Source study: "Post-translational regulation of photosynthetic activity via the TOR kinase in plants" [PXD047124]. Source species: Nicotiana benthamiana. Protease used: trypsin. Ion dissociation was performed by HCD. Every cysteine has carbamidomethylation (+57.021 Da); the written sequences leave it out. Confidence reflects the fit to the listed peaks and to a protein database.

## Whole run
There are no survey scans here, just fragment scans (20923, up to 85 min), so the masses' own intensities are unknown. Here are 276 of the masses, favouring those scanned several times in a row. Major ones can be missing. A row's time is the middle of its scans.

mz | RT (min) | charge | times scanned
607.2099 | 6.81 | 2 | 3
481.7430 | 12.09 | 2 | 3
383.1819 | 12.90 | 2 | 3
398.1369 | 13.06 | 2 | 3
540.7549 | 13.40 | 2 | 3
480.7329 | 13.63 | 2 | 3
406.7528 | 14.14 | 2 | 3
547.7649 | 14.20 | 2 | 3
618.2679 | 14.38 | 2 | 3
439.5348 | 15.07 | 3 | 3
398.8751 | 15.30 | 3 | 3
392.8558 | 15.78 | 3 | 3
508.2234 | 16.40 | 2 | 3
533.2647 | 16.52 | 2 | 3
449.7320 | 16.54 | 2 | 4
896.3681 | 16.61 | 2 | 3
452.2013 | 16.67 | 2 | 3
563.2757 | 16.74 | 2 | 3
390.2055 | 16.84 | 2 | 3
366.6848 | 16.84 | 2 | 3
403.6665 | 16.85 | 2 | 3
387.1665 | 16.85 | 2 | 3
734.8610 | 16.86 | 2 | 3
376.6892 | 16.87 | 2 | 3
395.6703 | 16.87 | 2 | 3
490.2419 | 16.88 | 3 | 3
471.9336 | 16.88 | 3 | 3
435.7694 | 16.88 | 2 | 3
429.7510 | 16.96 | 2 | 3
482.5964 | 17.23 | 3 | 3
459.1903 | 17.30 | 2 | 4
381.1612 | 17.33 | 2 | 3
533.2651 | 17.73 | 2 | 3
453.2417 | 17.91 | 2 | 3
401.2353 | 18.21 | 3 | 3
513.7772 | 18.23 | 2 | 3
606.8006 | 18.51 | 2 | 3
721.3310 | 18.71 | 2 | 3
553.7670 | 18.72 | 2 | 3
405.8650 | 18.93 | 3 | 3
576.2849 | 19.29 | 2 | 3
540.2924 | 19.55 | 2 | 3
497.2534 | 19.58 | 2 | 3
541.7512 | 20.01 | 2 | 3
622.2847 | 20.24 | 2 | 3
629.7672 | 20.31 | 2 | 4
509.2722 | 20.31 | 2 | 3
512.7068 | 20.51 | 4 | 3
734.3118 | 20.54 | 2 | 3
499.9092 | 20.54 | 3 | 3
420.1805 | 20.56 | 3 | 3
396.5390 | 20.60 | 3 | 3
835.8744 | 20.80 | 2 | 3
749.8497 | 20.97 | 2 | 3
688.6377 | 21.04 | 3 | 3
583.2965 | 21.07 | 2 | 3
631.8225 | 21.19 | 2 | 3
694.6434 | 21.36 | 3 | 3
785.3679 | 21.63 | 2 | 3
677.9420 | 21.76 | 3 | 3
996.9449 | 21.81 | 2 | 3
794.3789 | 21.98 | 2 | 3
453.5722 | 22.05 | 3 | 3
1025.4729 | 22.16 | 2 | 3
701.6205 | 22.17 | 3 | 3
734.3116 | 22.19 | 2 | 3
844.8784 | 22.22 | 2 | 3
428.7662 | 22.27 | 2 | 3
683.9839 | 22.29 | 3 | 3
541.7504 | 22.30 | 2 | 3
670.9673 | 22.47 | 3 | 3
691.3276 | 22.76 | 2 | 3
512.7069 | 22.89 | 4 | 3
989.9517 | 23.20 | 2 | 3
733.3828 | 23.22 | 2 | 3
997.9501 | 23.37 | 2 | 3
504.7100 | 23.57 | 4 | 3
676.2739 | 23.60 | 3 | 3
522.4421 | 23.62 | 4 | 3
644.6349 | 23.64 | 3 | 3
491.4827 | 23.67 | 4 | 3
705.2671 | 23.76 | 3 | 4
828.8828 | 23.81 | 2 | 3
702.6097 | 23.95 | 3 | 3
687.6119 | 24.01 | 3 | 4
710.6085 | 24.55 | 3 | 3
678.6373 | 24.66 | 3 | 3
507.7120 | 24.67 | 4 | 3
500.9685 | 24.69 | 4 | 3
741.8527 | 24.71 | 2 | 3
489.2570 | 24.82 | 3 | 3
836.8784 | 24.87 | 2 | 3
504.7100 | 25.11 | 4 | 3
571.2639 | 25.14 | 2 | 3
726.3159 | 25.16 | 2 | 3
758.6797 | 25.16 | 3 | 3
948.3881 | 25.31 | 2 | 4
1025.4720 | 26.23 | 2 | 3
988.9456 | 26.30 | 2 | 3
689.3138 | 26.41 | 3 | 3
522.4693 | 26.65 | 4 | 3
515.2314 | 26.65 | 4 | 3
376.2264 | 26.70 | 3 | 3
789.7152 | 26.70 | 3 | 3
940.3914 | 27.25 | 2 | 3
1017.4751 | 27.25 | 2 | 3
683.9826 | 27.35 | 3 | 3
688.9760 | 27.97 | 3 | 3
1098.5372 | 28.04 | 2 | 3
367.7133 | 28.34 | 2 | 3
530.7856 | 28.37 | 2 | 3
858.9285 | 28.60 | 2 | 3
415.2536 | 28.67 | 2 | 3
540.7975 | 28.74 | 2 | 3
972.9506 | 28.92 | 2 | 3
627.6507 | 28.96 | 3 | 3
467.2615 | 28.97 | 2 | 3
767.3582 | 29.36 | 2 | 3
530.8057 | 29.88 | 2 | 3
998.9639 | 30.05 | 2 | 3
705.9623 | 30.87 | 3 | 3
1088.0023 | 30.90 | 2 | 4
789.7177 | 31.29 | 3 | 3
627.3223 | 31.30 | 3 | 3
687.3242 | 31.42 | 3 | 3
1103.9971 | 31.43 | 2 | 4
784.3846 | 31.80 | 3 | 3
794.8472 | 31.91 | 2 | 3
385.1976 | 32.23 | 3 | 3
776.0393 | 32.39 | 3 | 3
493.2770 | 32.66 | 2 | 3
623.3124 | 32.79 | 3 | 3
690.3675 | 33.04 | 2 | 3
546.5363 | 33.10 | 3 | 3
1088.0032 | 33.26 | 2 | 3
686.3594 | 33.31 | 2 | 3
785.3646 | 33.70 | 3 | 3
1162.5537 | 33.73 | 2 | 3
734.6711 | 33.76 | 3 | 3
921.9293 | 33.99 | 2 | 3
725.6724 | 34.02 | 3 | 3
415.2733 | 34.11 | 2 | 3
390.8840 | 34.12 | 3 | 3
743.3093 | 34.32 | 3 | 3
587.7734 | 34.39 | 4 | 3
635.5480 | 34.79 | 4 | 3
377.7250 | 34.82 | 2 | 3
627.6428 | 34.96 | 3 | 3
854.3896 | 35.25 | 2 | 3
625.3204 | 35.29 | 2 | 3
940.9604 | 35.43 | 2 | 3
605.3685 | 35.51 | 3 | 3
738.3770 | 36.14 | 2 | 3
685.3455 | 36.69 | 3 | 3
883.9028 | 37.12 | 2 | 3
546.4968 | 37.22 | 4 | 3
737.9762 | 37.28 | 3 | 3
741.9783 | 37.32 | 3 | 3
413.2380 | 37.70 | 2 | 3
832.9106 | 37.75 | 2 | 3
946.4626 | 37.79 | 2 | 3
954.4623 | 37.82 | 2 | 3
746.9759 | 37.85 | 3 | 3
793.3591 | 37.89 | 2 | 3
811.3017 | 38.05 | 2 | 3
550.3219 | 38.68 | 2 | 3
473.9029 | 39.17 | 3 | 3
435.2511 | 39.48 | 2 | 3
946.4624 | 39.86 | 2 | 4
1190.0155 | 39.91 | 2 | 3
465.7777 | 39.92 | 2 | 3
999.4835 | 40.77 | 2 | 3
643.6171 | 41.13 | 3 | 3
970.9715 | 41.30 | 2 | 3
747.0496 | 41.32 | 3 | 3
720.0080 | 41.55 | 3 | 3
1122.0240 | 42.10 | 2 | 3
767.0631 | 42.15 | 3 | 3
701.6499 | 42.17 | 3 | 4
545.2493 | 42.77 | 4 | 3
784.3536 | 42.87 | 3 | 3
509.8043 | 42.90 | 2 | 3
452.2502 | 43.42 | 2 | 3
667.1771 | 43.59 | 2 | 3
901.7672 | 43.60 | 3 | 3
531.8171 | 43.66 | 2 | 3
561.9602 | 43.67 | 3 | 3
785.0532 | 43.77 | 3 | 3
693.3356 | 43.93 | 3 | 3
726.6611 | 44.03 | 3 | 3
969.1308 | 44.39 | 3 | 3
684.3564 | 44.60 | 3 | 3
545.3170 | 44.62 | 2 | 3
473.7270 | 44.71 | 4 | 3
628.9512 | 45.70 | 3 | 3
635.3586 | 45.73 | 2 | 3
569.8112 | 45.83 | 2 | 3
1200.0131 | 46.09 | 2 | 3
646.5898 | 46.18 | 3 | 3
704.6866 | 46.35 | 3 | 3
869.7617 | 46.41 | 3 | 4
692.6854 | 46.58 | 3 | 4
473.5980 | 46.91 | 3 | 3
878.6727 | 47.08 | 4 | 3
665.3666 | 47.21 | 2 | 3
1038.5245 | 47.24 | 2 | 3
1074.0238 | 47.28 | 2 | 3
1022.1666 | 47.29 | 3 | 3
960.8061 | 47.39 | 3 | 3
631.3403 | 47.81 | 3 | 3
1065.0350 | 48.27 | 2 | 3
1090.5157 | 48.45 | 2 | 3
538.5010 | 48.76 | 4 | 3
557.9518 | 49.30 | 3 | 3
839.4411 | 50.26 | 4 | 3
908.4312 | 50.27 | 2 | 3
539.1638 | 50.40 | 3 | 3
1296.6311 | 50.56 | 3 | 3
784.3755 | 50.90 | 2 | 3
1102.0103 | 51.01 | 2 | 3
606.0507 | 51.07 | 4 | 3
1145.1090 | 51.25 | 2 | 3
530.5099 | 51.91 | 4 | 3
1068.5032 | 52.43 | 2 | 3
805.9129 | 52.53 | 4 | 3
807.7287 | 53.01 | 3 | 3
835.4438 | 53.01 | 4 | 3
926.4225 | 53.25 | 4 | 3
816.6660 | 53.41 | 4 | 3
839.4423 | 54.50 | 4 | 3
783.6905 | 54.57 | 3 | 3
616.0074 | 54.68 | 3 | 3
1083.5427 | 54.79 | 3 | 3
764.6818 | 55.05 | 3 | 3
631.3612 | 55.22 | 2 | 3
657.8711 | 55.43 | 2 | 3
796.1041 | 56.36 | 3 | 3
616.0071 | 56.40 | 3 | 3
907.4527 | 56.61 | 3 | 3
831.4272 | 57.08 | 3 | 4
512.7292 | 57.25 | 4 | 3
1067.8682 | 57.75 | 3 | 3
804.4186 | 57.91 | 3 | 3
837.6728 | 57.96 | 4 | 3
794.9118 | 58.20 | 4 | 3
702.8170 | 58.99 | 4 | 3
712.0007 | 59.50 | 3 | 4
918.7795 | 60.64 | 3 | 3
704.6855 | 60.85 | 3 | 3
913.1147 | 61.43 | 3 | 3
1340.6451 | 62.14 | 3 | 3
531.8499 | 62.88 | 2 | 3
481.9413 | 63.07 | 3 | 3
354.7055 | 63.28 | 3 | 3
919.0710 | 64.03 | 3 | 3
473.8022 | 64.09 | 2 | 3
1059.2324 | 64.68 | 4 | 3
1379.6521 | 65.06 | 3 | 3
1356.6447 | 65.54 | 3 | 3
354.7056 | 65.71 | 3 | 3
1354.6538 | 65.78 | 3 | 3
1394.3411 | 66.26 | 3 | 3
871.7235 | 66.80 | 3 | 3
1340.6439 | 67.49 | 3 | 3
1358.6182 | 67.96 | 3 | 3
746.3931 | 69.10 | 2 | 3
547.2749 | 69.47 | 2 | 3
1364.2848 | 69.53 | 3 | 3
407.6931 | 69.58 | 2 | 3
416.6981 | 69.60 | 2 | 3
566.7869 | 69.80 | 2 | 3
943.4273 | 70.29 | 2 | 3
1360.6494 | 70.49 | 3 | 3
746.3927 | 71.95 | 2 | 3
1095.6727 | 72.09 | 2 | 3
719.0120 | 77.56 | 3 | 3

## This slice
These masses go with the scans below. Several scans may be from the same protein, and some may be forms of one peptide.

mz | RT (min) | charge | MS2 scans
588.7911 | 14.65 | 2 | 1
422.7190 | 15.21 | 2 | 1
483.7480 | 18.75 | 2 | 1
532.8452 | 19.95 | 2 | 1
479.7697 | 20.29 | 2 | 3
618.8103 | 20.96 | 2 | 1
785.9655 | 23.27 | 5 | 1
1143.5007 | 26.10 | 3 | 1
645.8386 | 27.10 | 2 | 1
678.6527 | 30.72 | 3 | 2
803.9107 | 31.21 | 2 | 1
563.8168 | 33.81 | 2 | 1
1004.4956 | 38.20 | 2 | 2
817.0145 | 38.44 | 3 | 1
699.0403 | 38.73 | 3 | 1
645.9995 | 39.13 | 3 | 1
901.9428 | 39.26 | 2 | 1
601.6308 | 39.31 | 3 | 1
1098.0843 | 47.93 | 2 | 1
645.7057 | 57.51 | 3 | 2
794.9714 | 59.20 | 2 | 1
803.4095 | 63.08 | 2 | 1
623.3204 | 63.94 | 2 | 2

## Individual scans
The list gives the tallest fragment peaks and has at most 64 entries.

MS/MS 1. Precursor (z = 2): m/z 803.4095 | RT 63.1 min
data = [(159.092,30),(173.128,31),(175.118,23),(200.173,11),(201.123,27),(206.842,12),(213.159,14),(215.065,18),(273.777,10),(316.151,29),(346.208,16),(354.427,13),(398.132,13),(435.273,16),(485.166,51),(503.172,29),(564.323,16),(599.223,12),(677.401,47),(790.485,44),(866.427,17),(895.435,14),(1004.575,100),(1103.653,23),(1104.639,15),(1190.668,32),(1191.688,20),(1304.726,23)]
Possible sequences:
- (+42.01)-GDSNSVDVILEFLR (99%)
Annotation: 175.12 = y1+, 213.16 = int(VI), 215.07 = b2+, 398.13 = b4-H2O+, 435.27 = y3+, 485.17 = b5-H2O+, 503.17 = b5+, 564.32 = y4+, 677.40 = y5+, 790.49 = y6+, 1004.58 = y8+, 1103.65 = y9+, 1190.67 = y10+, 1304.73 = y11+

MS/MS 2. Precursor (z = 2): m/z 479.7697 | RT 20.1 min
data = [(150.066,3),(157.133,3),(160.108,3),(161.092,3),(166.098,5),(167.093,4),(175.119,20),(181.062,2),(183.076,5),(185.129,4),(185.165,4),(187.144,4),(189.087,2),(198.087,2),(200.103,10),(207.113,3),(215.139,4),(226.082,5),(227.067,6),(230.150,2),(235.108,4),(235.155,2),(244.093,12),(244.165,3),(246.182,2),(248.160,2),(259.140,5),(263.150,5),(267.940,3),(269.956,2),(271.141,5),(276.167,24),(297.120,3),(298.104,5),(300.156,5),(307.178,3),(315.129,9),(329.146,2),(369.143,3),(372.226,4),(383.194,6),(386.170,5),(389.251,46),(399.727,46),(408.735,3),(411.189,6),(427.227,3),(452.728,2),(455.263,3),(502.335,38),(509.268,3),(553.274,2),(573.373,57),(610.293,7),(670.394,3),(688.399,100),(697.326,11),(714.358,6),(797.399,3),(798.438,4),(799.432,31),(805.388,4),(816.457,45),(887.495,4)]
Possible sequences:
- AAQDALLTR (99%)
Annotation: 157.13 = int(AL-CO), 175.12 = y1+, 185.13 = int(AL), 187.14 = int(LT-CO), 200.10 = int(AQ), 215.14 = int(LT), 244.09 = int(QD), 259.14 = y2-NH3+, 271.14 = b3+, 276.17 = y2+, 300.16 = int(DAL), 315.13 = int(AQD), 369.14 = b4-NH3+, 372.23 = y3-NH3+, 386.17 = b4+, 389.25 = y3+, 399.73 = y7-H2O++, 408.74 = y7++, 502.34 = y4+, 573.37 = y5+, 670.39 = y6-H2O+, 688.40 = y6+, 799.43 = y7-NH3+, 816.46 = y7+, 887.50 = y8+

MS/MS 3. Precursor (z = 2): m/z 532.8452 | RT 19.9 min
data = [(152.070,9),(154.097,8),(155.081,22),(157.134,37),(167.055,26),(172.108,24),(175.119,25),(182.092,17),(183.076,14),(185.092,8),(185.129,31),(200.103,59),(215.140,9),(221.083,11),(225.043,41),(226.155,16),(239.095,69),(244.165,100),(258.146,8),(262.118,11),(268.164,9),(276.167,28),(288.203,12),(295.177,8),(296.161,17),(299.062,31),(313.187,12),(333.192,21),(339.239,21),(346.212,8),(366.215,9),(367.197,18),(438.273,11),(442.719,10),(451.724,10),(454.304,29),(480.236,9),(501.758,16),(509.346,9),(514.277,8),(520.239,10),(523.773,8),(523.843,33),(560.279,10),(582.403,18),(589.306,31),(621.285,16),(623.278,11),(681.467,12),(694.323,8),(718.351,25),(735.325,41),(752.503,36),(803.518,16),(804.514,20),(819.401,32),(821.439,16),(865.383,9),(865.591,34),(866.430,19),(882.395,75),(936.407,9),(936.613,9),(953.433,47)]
Possible sequences:
- QAIAVKPIPK (99%)
Annotation: 172.11 = a2+, 182.09 = b2-H2O+, 183.08 = b2-NH3+, 200.10 = b2+, 226.16 = y2-H2O+, 244.17 = y2+, 295.18 = b3-H2O+, 296.16 = b3-NH3+, 313.19 = b3+, 339.24 = y3-H2O+, 346.21 = b7-NH3++, 366.22 = b4-H2O+, 367.20 = b4-NH3+, 454.30 = y4+, 523.84 = prec-H2O++, 582.40 = y5+, 681.47 = y6+, 752.50 = y7+, 803.52 = b8-H2O+, 865.59 = y8+

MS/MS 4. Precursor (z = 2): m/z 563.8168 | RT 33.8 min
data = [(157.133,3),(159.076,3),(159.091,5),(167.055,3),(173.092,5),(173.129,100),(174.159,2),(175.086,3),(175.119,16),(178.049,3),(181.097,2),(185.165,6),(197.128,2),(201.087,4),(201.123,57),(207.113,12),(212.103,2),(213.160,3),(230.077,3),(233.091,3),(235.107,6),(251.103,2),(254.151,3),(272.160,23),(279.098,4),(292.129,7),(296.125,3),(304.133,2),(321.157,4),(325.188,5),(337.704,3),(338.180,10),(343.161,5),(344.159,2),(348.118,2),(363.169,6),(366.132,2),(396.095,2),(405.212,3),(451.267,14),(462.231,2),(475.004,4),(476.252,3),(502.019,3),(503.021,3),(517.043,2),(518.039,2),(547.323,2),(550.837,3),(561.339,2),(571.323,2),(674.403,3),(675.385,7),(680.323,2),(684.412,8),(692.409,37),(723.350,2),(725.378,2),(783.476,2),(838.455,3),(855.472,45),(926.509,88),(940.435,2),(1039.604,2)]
Possible sequences:
- SLAYQIIYR (99%)
Annotation: 173.13 = a2+, 175.12 = y1+, 201.12 = b2+, 207.11 = int(AY-CO), 235.11 = int(AY), 254.15 = b3-H2O+, 272.16 = b3+, 292.13 = int(YQ), 321.16 = y2-NH3+, 338.18 = y2+, 363.17 = int(AYQ), 405.21 = int(YQI), 451.27 = y3+, 476.25 = int(LAYQ), 547.32 = y4-NH3+, 675.39 = y5-NH3+, 692.41 = y5+, 855.47 = y6+, 926.51 = y7+

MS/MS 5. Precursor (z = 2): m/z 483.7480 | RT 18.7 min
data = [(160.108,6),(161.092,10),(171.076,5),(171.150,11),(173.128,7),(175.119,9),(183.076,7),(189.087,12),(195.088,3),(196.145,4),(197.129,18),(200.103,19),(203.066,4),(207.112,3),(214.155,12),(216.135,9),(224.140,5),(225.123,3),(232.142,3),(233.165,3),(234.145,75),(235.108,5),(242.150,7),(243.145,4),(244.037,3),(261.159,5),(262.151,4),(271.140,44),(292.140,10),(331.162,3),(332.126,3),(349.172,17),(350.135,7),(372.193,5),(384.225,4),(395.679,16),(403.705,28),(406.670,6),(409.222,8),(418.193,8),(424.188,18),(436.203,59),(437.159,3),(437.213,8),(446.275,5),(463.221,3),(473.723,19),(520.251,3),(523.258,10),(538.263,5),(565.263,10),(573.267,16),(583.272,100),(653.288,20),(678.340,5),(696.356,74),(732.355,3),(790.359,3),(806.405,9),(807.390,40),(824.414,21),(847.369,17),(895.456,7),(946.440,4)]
Possible sequences:
- AAQIFSDSK (99%)
Annotation: 200.10 = int(AQ), 203.07 = int(SD), 207.11 = int(FS-CO), 214.16 = int(QI-CO), 216.14 = y2-H2O+, 233.17 = int(IF-CO), 234.15 = y2+, 235.11 = int(FS), 242.15 = int(QI), 243.15 = a3+, 261.16 = int(IF), 271.14 = b3+, 292.14 = y5++, 331.16 = y3-H2O+, 332.13 = int(FSD-H2O), 349.17 = y3+, 350.14 = int(FSD), 384.23 = b4+, 403.71 = y7-H2O++, 418.19 = y4-H2O+, 436.20 = y4+, 463.22 = int(IFSD), 565.26 = y5-H2O+, 583.27 = y5+, 678.34 = y6-H2O+, 696.36 = y6+, 806.41 = y7-H2O+, 807.39 = y7-NH3+, 824.41 = y7+, 895.46 = y8+

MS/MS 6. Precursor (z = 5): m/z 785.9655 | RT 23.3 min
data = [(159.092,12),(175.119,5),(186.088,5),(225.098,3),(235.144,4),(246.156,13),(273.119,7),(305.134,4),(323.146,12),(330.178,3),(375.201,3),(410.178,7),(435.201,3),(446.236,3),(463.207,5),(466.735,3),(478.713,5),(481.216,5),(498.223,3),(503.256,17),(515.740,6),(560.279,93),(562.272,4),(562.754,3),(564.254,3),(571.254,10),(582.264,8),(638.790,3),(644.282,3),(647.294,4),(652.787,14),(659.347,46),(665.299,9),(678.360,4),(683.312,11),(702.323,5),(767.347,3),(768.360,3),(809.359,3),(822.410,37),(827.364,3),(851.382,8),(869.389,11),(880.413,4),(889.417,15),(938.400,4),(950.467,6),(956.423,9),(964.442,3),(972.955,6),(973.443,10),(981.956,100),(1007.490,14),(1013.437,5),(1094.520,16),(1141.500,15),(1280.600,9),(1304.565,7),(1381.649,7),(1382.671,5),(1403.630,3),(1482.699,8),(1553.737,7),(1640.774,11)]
Possible sequences: no confident match

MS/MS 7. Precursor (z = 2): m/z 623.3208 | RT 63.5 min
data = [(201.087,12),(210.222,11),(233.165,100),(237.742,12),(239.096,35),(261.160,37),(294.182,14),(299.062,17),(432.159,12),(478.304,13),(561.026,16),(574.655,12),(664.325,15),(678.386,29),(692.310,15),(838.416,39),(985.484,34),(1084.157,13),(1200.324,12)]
Possible sequences: not identified

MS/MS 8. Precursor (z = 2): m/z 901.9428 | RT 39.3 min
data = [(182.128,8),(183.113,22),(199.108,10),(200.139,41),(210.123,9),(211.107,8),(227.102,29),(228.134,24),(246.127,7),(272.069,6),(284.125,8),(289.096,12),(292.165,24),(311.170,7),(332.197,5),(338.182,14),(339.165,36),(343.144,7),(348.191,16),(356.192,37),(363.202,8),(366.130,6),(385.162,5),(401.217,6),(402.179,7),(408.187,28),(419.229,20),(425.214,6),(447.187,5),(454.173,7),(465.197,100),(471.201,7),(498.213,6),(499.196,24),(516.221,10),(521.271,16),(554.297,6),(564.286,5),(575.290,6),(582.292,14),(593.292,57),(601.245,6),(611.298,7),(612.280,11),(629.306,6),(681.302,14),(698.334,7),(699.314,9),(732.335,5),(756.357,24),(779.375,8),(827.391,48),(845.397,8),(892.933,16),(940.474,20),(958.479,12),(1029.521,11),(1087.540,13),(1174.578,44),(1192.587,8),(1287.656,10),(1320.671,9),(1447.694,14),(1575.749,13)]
Possible sequences:
- QVQCISFIAYKPEGY (99%)
Annotation: 199.11 = int(PE-CO), 200.14 = a2+, 210.12 = b2-H2O+, 211.11 = b2-NH3+, 227.10 = int(PE), 228.13 = b2+, 284.13 = int(PEG), 289.10 = int(QC), 292.17 = int(YK), 332.20 = int(FIA), 338.18 = b3-H2O+, 339.17 = b3-NH3+, 348.19 = int(ISF), 356.19 = b3+, 363.20 = int(AYK), 402.18 = int(QCI), 419.23 = int(SFIA), 447.19 = y4-H2O+, 465.20 = y4+, 498.21 = b4-H2O+, 499.20 = b4-NH3+, 516.22 = b4+, 593.29 = y5+, 611.30 = b5-H2O+, 612.28 = b5-NH3+, 629.31 = b5+, 698.33 = b6-H2O+, 699.31 = b6-NH3+, 756.36 = y6+, 779.38 = y13-H2O++, 827.39 = y7+, 845.40 = b7-H2O+, 892.93 = prec-H2O++, 940.47 = y8+, 958.48 = b8-H2O+, 1029.52 = b9-H2O+, 1087.54 = y9+, 1174.58 = y10+, 1192.59 = b10-H2O+, 1287.66 = y11+, 1320.67 = b11-H2O+, 1447.69 = y12+, 1575.75 = y13+

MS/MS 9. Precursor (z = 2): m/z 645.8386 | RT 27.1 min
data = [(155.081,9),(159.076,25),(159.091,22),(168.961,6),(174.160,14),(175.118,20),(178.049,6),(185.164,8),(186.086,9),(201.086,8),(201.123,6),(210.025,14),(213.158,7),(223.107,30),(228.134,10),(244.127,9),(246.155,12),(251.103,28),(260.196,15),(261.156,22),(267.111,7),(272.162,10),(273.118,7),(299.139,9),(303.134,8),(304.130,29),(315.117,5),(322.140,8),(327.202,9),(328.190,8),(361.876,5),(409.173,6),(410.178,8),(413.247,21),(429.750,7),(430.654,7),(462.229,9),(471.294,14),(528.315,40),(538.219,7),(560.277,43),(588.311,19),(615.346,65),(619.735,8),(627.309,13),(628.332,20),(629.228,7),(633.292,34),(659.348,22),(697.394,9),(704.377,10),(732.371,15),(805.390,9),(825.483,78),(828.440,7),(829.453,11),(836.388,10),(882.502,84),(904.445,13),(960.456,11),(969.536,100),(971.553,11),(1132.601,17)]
Possible sequences:
- ASYSGPLSGPLNK (99%)
Annotation: 155.08 = int(GP), 159.08 = b2+, 201.12 = int(LS), 223.11 = int(SY-CO), 228.13 = int(LN), 244.13 = y2-NH3+, 251.10 = int(SY), 261.16 = y2+, 304.13 = b3-H2O+, 322.14 = b3+, 409.17 = b4+, 413.25 = y8++, 471.29 = y4+, 528.32 = y5+, 615.35 = y6+, 825.48 = y8+, 882.50 = y9+, 969.54 = y10+, 1132.60 = y11+

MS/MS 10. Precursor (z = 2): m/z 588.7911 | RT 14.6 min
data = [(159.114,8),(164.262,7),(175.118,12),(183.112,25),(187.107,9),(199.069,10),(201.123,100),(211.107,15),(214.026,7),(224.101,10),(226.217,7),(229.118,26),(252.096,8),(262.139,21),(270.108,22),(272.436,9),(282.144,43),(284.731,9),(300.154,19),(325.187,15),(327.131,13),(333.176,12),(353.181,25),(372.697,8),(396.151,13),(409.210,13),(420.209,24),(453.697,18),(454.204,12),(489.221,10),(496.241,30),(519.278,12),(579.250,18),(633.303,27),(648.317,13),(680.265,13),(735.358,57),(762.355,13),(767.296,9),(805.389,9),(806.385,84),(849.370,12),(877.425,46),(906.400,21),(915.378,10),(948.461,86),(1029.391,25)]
Possible sequences:
- EVAAASEVSGEK (99%)
Annotation: 159.11 = int(VS-CO), 187.11 = int(VS), 201.12 = a2+, 211.11 = b2-H2O+, 229.12 = b2+, 282.14 = b3-H2O+, 300.15 = b3+, 333.18 = y3+, 353.18 = b4-H2O+, 420.21 = y4+, 519.28 = y5+, 648.32 = y6+, 735.36 = y7+, 806.39 = y8+, 877.43 = y9+, 948.46 = y10+

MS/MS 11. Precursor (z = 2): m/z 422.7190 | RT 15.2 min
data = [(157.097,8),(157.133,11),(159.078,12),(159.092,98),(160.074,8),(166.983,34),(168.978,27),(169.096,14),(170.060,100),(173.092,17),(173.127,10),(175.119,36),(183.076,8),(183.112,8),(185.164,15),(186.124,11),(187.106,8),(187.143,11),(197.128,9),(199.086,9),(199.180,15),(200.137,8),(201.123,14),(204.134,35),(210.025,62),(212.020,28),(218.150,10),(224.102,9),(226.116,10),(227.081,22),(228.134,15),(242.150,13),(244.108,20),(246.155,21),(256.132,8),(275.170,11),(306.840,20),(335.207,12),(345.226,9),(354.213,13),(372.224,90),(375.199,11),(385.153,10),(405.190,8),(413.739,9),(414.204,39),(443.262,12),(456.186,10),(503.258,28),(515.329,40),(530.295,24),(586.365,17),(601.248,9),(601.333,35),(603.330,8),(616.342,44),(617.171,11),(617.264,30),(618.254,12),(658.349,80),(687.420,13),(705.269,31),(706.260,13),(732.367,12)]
Possible sequences:
- WGASAPAGK (99%)
Annotation: 159.09 = Imm-W, 186.12 = y2-H2O+, 187.11 = y2-NH3+, 204.13 = y2+, 226.12 = int(PAG), 244.11 = b2+, 256.13 = int(SAP), 275.17 = y3+, 354.21 = y4-H2O+, 372.22 = y4+, 414.20 = prec-NH3++, 443.26 = y5+, 530.30 = y6+, 601.33 = y7+, 658.35 = y8+

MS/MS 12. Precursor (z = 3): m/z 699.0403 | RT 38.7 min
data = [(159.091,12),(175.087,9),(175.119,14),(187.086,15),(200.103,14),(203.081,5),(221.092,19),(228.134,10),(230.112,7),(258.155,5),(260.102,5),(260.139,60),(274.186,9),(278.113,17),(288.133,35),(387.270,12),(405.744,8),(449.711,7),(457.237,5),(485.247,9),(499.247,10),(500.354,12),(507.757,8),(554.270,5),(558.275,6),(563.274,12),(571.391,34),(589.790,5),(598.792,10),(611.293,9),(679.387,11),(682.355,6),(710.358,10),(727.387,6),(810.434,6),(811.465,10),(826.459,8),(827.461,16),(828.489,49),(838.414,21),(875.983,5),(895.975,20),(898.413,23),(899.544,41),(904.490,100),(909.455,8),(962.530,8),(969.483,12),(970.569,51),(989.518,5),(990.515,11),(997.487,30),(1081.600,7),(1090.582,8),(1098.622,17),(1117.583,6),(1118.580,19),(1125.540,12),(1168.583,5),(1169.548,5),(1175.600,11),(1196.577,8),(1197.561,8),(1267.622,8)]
Possible sequences:
- TWGGRPENVQAAQEALLVR (99%)
Annotation: 159.09 = Imm-W, 175.12 = y1+, 200.10 = int(QA), 228.13 = int(VQ), 260.14 = a2+, 274.19 = y2+, 288.13 = b2+, 387.27 = y3+, 405.74 = y7-H2O++, 449.71 = b8++, 499.25 = b9++, 500.35 = y4+, 554.27 = b10-H2O++, 558.28 = b5+, 563.27 = b10++, 571.39 = y5+, 589.79 = b11-H2O++, 598.79 = b11++, 811.47 = y7-NH3+, 828.49 = y7+, 875.98 = y16++, 895.98 = y17-NH3++, 898.41 = b8+, 904.49 = y17++, 969.48 = a9+, 970.57 = y9+, 997.49 = b9+, 1081.60 = y10-NH3+, 1098.62 = y10+, 1125.54 = b10+, 1168.58 = a11+, 1196.58 = b11+, 1267.62 = b12+

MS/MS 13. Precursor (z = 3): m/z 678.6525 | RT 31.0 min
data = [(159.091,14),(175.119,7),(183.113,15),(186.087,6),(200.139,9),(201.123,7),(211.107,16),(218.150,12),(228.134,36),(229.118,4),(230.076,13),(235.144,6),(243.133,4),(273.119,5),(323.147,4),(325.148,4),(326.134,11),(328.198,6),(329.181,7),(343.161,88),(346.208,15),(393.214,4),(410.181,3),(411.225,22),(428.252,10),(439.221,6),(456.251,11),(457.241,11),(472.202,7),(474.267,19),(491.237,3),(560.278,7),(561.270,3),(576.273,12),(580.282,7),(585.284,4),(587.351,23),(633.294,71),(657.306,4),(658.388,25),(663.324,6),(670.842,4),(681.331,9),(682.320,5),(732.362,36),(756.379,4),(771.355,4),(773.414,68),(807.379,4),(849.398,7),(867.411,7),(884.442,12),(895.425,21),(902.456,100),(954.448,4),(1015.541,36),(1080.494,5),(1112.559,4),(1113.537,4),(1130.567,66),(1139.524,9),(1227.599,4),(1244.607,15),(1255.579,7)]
Possible sequences: unassigned
Several fragments fit a peptide of similar m/z: LNDLEDALQQAK (2+, m/z 679.35): 218.15 = y2+, 228.13 = b2+, 343.16 = b3+, 346.21 = y3+, 474.27 = y4+, 585.28 = b5+, 587.35 = y5+, 658.39 = y6+, 771.36 = b7+, 773.41 = y7+, 884.44 = b8+, 902.46 = y8+, 1015.54 = y9+, 1130.57 = y10+, 1244.61 = y11+

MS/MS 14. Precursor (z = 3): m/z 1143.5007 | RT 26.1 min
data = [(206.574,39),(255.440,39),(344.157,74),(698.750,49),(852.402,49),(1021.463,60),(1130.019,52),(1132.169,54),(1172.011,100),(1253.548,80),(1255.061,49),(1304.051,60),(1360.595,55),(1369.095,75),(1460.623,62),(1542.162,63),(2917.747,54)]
Possible sequences:
- GTNAYGQQTYSSQSSYGQSLGHGYSGSSAGGPER at M+2 (60%)
Annotation: 344.16 = b4+, 852.40 = y18++, 1172.01 = y24++, 1253.55 = y25++, 1304.05 = y26++, 1369.10 = b27-NH3++, 1460.62 = y29++, 1542.16 = y30++

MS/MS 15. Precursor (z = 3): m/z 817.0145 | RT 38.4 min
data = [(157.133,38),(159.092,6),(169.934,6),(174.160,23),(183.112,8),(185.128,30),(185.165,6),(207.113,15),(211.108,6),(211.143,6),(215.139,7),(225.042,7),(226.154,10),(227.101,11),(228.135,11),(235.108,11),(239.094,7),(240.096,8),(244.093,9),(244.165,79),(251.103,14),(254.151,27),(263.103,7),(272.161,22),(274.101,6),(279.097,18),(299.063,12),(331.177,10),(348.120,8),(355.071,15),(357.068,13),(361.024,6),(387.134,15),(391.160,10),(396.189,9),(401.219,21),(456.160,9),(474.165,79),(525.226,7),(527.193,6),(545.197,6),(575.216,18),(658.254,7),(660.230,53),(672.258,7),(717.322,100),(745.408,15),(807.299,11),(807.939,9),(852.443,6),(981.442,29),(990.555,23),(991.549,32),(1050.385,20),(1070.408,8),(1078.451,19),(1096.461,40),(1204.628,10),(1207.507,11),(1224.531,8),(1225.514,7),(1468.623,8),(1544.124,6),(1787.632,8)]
Possible sequences:
- AISFPECSADFQDYTPCTDPK (90%)
Annotation: 157.13 = a2+, 185.13 = b2+, 207.11 = int(SF-CO), 226.15 = y2-H2O+, 227.10 = int(PE), 235.11 = int(SF), 244.09 = int(QD), 244.17 = y2+, 251.10 = int(DY-CO), 254.15 = b3-H2O+, 263.10 = int(DF), 272.16 = b3+, 274.10 = int(SAD), 279.10 = int(DY), 387.13 = int(PEC), 391.16 = int(DFQ), 401.22 = b4-H2O+, 474.17 = int(PECS), 660.23 = int(PECSAD), 717.32 = y6+, 981.44 = y8+, 1078.45 = b10+, 1096.46 = y9+, 1207.51 = b11-H2O+, 1224.53 = y10+, 1225.51 = b11+, 1468.62 = b13+

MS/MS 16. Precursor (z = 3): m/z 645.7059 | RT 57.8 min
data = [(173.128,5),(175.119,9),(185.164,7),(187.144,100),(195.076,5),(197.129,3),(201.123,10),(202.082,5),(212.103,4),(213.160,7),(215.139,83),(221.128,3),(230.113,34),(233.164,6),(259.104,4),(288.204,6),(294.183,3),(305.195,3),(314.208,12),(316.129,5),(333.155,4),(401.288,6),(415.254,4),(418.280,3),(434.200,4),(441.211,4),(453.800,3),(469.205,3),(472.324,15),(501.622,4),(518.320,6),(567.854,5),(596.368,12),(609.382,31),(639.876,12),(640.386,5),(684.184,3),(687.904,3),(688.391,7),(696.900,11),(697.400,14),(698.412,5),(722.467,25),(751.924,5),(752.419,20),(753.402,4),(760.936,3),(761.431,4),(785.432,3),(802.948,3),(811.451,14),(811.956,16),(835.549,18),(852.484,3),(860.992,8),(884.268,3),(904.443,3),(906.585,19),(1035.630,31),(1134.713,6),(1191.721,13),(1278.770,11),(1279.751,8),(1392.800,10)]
Possible sequences:
- LPESLSNLENLHALLLR at M+3 (90%)
Annotation: 175.12 = y1+, 288.20 = y2+, 401.29 = y3+, 418.28 = y7++, 596.37 = y10++, 687.90 = y12-H2O++, 688.39 = y12-NH3++, 696.90 = y12++, 697.40 = y12++ M+1, 722.47 = y6+, 835.55 = y7+, 852.48 = y15-H2O++, 1191.72 = y10+, 1392.80 = y12+

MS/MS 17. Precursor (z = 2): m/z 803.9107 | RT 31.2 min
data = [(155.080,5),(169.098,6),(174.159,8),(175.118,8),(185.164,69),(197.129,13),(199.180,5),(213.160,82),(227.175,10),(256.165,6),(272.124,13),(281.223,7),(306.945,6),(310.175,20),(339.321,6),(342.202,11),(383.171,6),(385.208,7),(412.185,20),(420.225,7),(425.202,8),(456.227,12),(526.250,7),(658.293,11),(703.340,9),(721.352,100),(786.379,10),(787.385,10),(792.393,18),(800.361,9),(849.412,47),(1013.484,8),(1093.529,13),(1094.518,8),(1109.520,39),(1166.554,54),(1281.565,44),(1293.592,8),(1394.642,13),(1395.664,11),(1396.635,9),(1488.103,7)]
Possible sequences:
- VLIDGPYGAPAQDYK (99%)
Annotation: 155.08 = int(GP), 169.10 = int(AP), 185.16 = a2+, 199.18 = int(LI-CO), 213.16 = b2+, 227.18 = int(LI), 310.18 = y2+, 342.20 = int(LID), 412.19 = int(PAQD), 425.20 = y3+, 703.34 = y6-H2O+, 721.35 = y6+, 792.39 = y7+, 849.41 = y8+, 1109.52 = y10+, 1166.55 = y11+, 1281.57 = y12+, 1394.64 = y13+

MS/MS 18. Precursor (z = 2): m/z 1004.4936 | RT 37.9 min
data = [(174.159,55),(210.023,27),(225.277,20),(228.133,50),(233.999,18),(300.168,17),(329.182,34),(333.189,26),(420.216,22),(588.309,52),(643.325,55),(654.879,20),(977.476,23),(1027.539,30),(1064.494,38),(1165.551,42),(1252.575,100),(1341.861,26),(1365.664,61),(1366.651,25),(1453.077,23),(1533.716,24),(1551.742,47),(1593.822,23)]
Possible sequences:
- INTQWLSTSGTTEANAWK (75%)
Annotation: 228.13 = b2+, 300.17 = int(WL), 329.18 = b3+, 333.19 = y2+, 643.33 = b5+, 977.48 = y9+, 1064.49 = y10+, 1165.55 = y11+, 1252.58 = y12+, 1365.66 = y13+, 1533.72 = y14-H2O+, 1551.74 = y14+

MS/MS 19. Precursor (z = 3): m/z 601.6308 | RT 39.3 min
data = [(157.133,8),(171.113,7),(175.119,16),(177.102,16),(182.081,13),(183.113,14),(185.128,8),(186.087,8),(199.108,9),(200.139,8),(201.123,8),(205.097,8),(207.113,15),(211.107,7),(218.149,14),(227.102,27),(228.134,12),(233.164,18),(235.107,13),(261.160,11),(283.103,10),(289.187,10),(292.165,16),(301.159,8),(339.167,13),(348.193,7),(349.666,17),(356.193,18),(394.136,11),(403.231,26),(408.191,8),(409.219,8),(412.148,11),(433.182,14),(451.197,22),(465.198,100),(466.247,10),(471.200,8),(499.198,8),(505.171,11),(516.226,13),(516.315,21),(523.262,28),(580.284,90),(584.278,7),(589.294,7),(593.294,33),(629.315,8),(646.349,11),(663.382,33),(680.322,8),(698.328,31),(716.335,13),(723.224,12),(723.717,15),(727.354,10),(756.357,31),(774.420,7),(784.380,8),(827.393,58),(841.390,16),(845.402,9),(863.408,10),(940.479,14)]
Same neutral mass as scan 8, at another charge and at about the same time. The peaks in common include scan 8's b2+, b3+, b4+, y4+, y5+, y6+, y7+ and y8+.
Possible sequences:
- QVQCISFIAYKPEGY (99%)
Annotation: 182.08 = y1+, 200.14 = a2+, 211.11 = b2-NH3+, 228.13 = b2+, 339.17 = b3-NH3+, 348.19 = int(ISF), 356.19 = b3+, 465.20 = y4+, 499.20 = b4-NH3+, 516.23 = b4+, 593.29 = y5+, 698.33 = b6-H2O+, 716.34 = b6+, 756.36 = y6+, 827.39 = y7+, 845.40 = b7-H2O+, 863.41 = b7+, 940.48 = y8+

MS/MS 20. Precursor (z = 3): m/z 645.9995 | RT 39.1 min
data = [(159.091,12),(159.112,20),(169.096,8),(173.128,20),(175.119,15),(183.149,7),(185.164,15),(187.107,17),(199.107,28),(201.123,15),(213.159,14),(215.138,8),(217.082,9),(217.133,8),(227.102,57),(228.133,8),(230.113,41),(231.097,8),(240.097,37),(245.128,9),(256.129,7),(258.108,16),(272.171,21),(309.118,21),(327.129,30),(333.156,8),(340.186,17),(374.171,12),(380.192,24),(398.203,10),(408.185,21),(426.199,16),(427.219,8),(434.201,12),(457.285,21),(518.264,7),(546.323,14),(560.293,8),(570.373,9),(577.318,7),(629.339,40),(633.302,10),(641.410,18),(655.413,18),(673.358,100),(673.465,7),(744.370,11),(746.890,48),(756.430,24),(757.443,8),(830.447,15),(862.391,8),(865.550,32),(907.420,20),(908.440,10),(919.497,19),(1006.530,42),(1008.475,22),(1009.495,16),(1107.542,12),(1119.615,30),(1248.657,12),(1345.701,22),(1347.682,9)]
Possible sequences:
- EQSVFPELSYDALGKPR (99%)
Annotation: 159.11 = int(SV-CO), 169.10 = int(SV-H2O), 173.13 = int(LS-CO), 175.12 = y1+, 187.11 = int(SV), 199.11 = int(PE-CO), 201.12 = int(LS), 217.13 = int(FP-CO), 227.10 = int(PE), 230.11 = a2+, 240.10 = b2-H2O+, 245.13 = int(FP), 258.11 = b2+, 272.17 = y2+, 327.13 = b3-H2O+, 340.19 = int(PEL), 374.17 = int(FPE), 426.20 = b4-H2O+, 427.22 = int(PELS), 457.29 = y4+, 570.37 = y5+, 641.41 = y6+, 673.36 = y12++, 746.89 = y13++, 756.43 = y7+, 919.50 = y8+, 1006.53 = y9+, 1119.62 = y10+, 1248.66 = y11+, 1345.70 = y12+

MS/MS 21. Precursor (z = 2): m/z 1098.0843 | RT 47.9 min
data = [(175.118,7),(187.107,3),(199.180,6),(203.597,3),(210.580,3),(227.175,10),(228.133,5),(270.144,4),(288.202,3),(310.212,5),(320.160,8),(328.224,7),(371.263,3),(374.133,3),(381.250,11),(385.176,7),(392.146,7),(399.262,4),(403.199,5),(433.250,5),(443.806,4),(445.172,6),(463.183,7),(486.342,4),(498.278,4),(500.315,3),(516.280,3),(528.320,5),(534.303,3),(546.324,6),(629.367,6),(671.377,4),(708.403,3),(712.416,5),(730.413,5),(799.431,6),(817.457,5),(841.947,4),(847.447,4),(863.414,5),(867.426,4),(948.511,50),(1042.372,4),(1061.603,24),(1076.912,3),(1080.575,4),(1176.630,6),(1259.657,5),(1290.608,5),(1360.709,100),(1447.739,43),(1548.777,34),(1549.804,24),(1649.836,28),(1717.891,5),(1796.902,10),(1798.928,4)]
Possible sequences:
- LLTAFTTSPSDIPYSDVVLR (99%)
Annotation: 175.12 = y1+, 199.18 = a2+, 227.18 = b2+, 288.20 = y2+, 310.21 = b3-H2O+, 320.16 = int(TAF), 328.22 = b3+, 371.26 = a4+, 381.25 = b4-H2O+, 399.26 = b4+, 463.18 = int(PYSD), 486.34 = y4+, 528.32 = b5-H2O+, 546.32 = b5+, 629.37 = b6-H2O+, 671.38 = y6-NH3+, 730.41 = b7-H2O+, 817.46 = b8-H2O+, 948.51 = y8+, 1061.60 = y9+, 1176.63 = y10+, 1360.71 = y12+, 1447.74 = y13+, 1548.78 = y14+, 1649.84 = y15+, 1796.90 = y16+

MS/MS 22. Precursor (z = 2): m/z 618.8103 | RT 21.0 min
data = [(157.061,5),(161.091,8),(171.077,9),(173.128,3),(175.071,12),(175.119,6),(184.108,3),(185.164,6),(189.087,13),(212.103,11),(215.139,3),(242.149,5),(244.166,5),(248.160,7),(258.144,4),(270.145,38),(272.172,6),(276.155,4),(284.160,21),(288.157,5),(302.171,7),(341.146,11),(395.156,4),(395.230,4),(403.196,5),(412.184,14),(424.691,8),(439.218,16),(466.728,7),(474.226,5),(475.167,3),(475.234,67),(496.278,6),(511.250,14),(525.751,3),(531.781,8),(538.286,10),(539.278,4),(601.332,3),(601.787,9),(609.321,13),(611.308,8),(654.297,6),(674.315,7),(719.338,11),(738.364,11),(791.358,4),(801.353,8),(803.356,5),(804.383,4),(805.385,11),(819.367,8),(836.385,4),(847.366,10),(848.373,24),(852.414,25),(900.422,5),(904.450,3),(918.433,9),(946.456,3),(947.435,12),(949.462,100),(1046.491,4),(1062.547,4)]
Possible sequences:
- SSLPNEAVYEK (99%)
Annotation: 157.06 = b2-H2O+, 175.07 = b2+, 184.11 = int(PN-CO), 212.10 = int(PN), 258.14 = y2-H2O+, 270.15 = b3-H2O+, 276.16 = y2+, 288.16 = b3+, 341.15 = int(PNE), 412.18 = int(PNEA), 439.22 = y3+, 475.23 = y8++, 511.25 = int(PNEAV), 531.78 = y9++, 538.29 = y4+, 609.32 = y5+, 674.32 = int(PNEAVY), 738.36 = y6+, 852.41 = y7+, 949.46 = y8+, 1062.55 = y9+

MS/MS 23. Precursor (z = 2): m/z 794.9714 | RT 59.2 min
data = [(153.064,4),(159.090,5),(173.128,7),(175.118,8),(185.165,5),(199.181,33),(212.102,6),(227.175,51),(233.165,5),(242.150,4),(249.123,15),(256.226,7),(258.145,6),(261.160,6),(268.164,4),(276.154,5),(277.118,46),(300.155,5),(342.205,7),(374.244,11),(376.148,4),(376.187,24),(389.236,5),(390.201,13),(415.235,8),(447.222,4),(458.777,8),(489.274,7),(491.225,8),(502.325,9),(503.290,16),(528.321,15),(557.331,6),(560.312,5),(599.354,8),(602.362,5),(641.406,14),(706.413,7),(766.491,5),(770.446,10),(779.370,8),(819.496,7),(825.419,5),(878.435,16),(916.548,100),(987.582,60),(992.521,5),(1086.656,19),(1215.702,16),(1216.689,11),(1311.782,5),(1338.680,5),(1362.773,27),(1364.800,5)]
Possible sequences:
- LLFEVAPLGFLIEK (99%)
Annotation: 199.18 = a2+, 227.18 = b2+, 233.17 = int(LF-CO), 249.12 = int(FE-CO), 258.15 = y2-H2O+, 261.16 = int(LF), 268.16 = int(VAP), 276.15 = y2+, 277.12 = int(FE), 300.16 = int(EVA), 374.24 = b3+, 376.19 = int(FEV), 389.24 = y3+, 390.20 = int(LFE), 415.24 = int(PLGF), 447.22 = int(FEVA), 458.78 = y8++, 489.27 = int(LFEV), 502.33 = y4+, 503.29 = b4+, 528.32 = int(PLGFL), 599.35 = y11-H2O++, 602.36 = b5+, 641.41 = int(PLGFLI), 706.41 = y6+, 770.45 = b7+, 819.50 = y7+, 916.55 = y8+, 987.58 = y9+, 1086.66 = y10+, 1215.70 = y11+, 1362.77 = y12+

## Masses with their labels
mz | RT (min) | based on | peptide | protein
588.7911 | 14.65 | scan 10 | EVAAASEVSGEK | Leucine aminopeptidase 2, chloroplastic (A0A1U7Y8G1)
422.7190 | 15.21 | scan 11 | WGASAPAGK | a variant or close relative of transketolase (A0A1U7WM95)
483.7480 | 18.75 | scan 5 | AAQIFSDSK | Glutamine synthetase (A0A1S3XKM0)
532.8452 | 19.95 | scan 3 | QAIAVKPIPK | non-specific serine/threonine protein kinase (A0A1U7YIH3)
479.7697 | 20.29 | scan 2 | AAQDALLTR | a variant or close relative of Fructose-bisphosphate aldolase (A0A1U7XN34)
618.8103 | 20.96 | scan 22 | SSLPNEAVYEK | Serine hydroxymethyltransferase (A0A1U7YG19)
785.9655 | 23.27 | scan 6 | no label | -
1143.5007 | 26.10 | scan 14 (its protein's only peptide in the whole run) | GTNAYGQQTYSSQSSYGQSLGHGYSGSSAGGPER at M+2 (uncertain) | Protein SHORT ROOT IN SALT MEDIUM 1 (A0AC58SDE6), if the peptide is right (rests on one peptide)
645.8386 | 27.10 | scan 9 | ASYSGPLSGPLNK | Respiratory burst oxidase homolog protein C (A0A1S3YBQ2)
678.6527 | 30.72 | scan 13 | no label | -
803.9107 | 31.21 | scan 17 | VLIDGPYGAPAQDYK | Respiratory burst oxidase homolog protein C (A0A1S3YBQ2)
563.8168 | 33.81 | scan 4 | SLAYQIIYR | rps7-A
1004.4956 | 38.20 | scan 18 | INTQWLSTSGTTEANAWK (uncertain) | -
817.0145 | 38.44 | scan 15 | AISFPECSADFQDYTPCTDPK | Methyltransferase (A0A1U7Y5K5)
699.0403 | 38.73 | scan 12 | TWGGRPENVQAAQEALLVR | a variant or close relative of Fructose-bisphosphate aldolase (A0A1U7XN34)
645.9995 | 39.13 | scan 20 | EQSVFPELSYDALGKPR | Large ribosomal subunit protein uL5c (A0A1U7WU21)
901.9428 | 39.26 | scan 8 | QVQCISFIAYKPEGY | RBCS1 (or a close relative)
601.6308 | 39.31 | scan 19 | QVQCISFIAYKPEGY | RBCS1 (or a close relative)
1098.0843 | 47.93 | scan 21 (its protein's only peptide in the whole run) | LLTAFTTSPSDIPYSDVVLR | alpha-1,2-Mannosidase (A0A1U7Z042) (rests on one peptide)
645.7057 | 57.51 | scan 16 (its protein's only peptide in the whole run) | LPESLSNLENLHALLLR at M+3 | Disease resistance protein RPS2-like (A0A1U7X0D1) (rests on one peptide)
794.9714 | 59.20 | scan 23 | LLFEVAPLGFLIEK | Sedoheptulose-1,7-bisphosphatase, chloroplastic (A0A1U7WHF7)
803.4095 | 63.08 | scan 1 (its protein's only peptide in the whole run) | (+42.01)-GDSNSVDVILEFLR | Uncharacterized protein LOC107799464 isoform X1 (A0A1S4ANN0) (rests on one peptide)
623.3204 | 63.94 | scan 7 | no label | -

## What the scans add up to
- Scans 2 and 12: 2 peptides of Fructose-bisphosphate aldolase (LOC104238386, A0A1U7XN34, Nicotiana sylvestris) or of its close relatives.
- Scans 9 and 17: 2 peptides of Respiratory burst oxidase homolog protein C (LOC107774415, A0A1S3YBQ2, Nicotiana tabacum). These scans cover residues 26-38 and 715-729 of its 939 residues.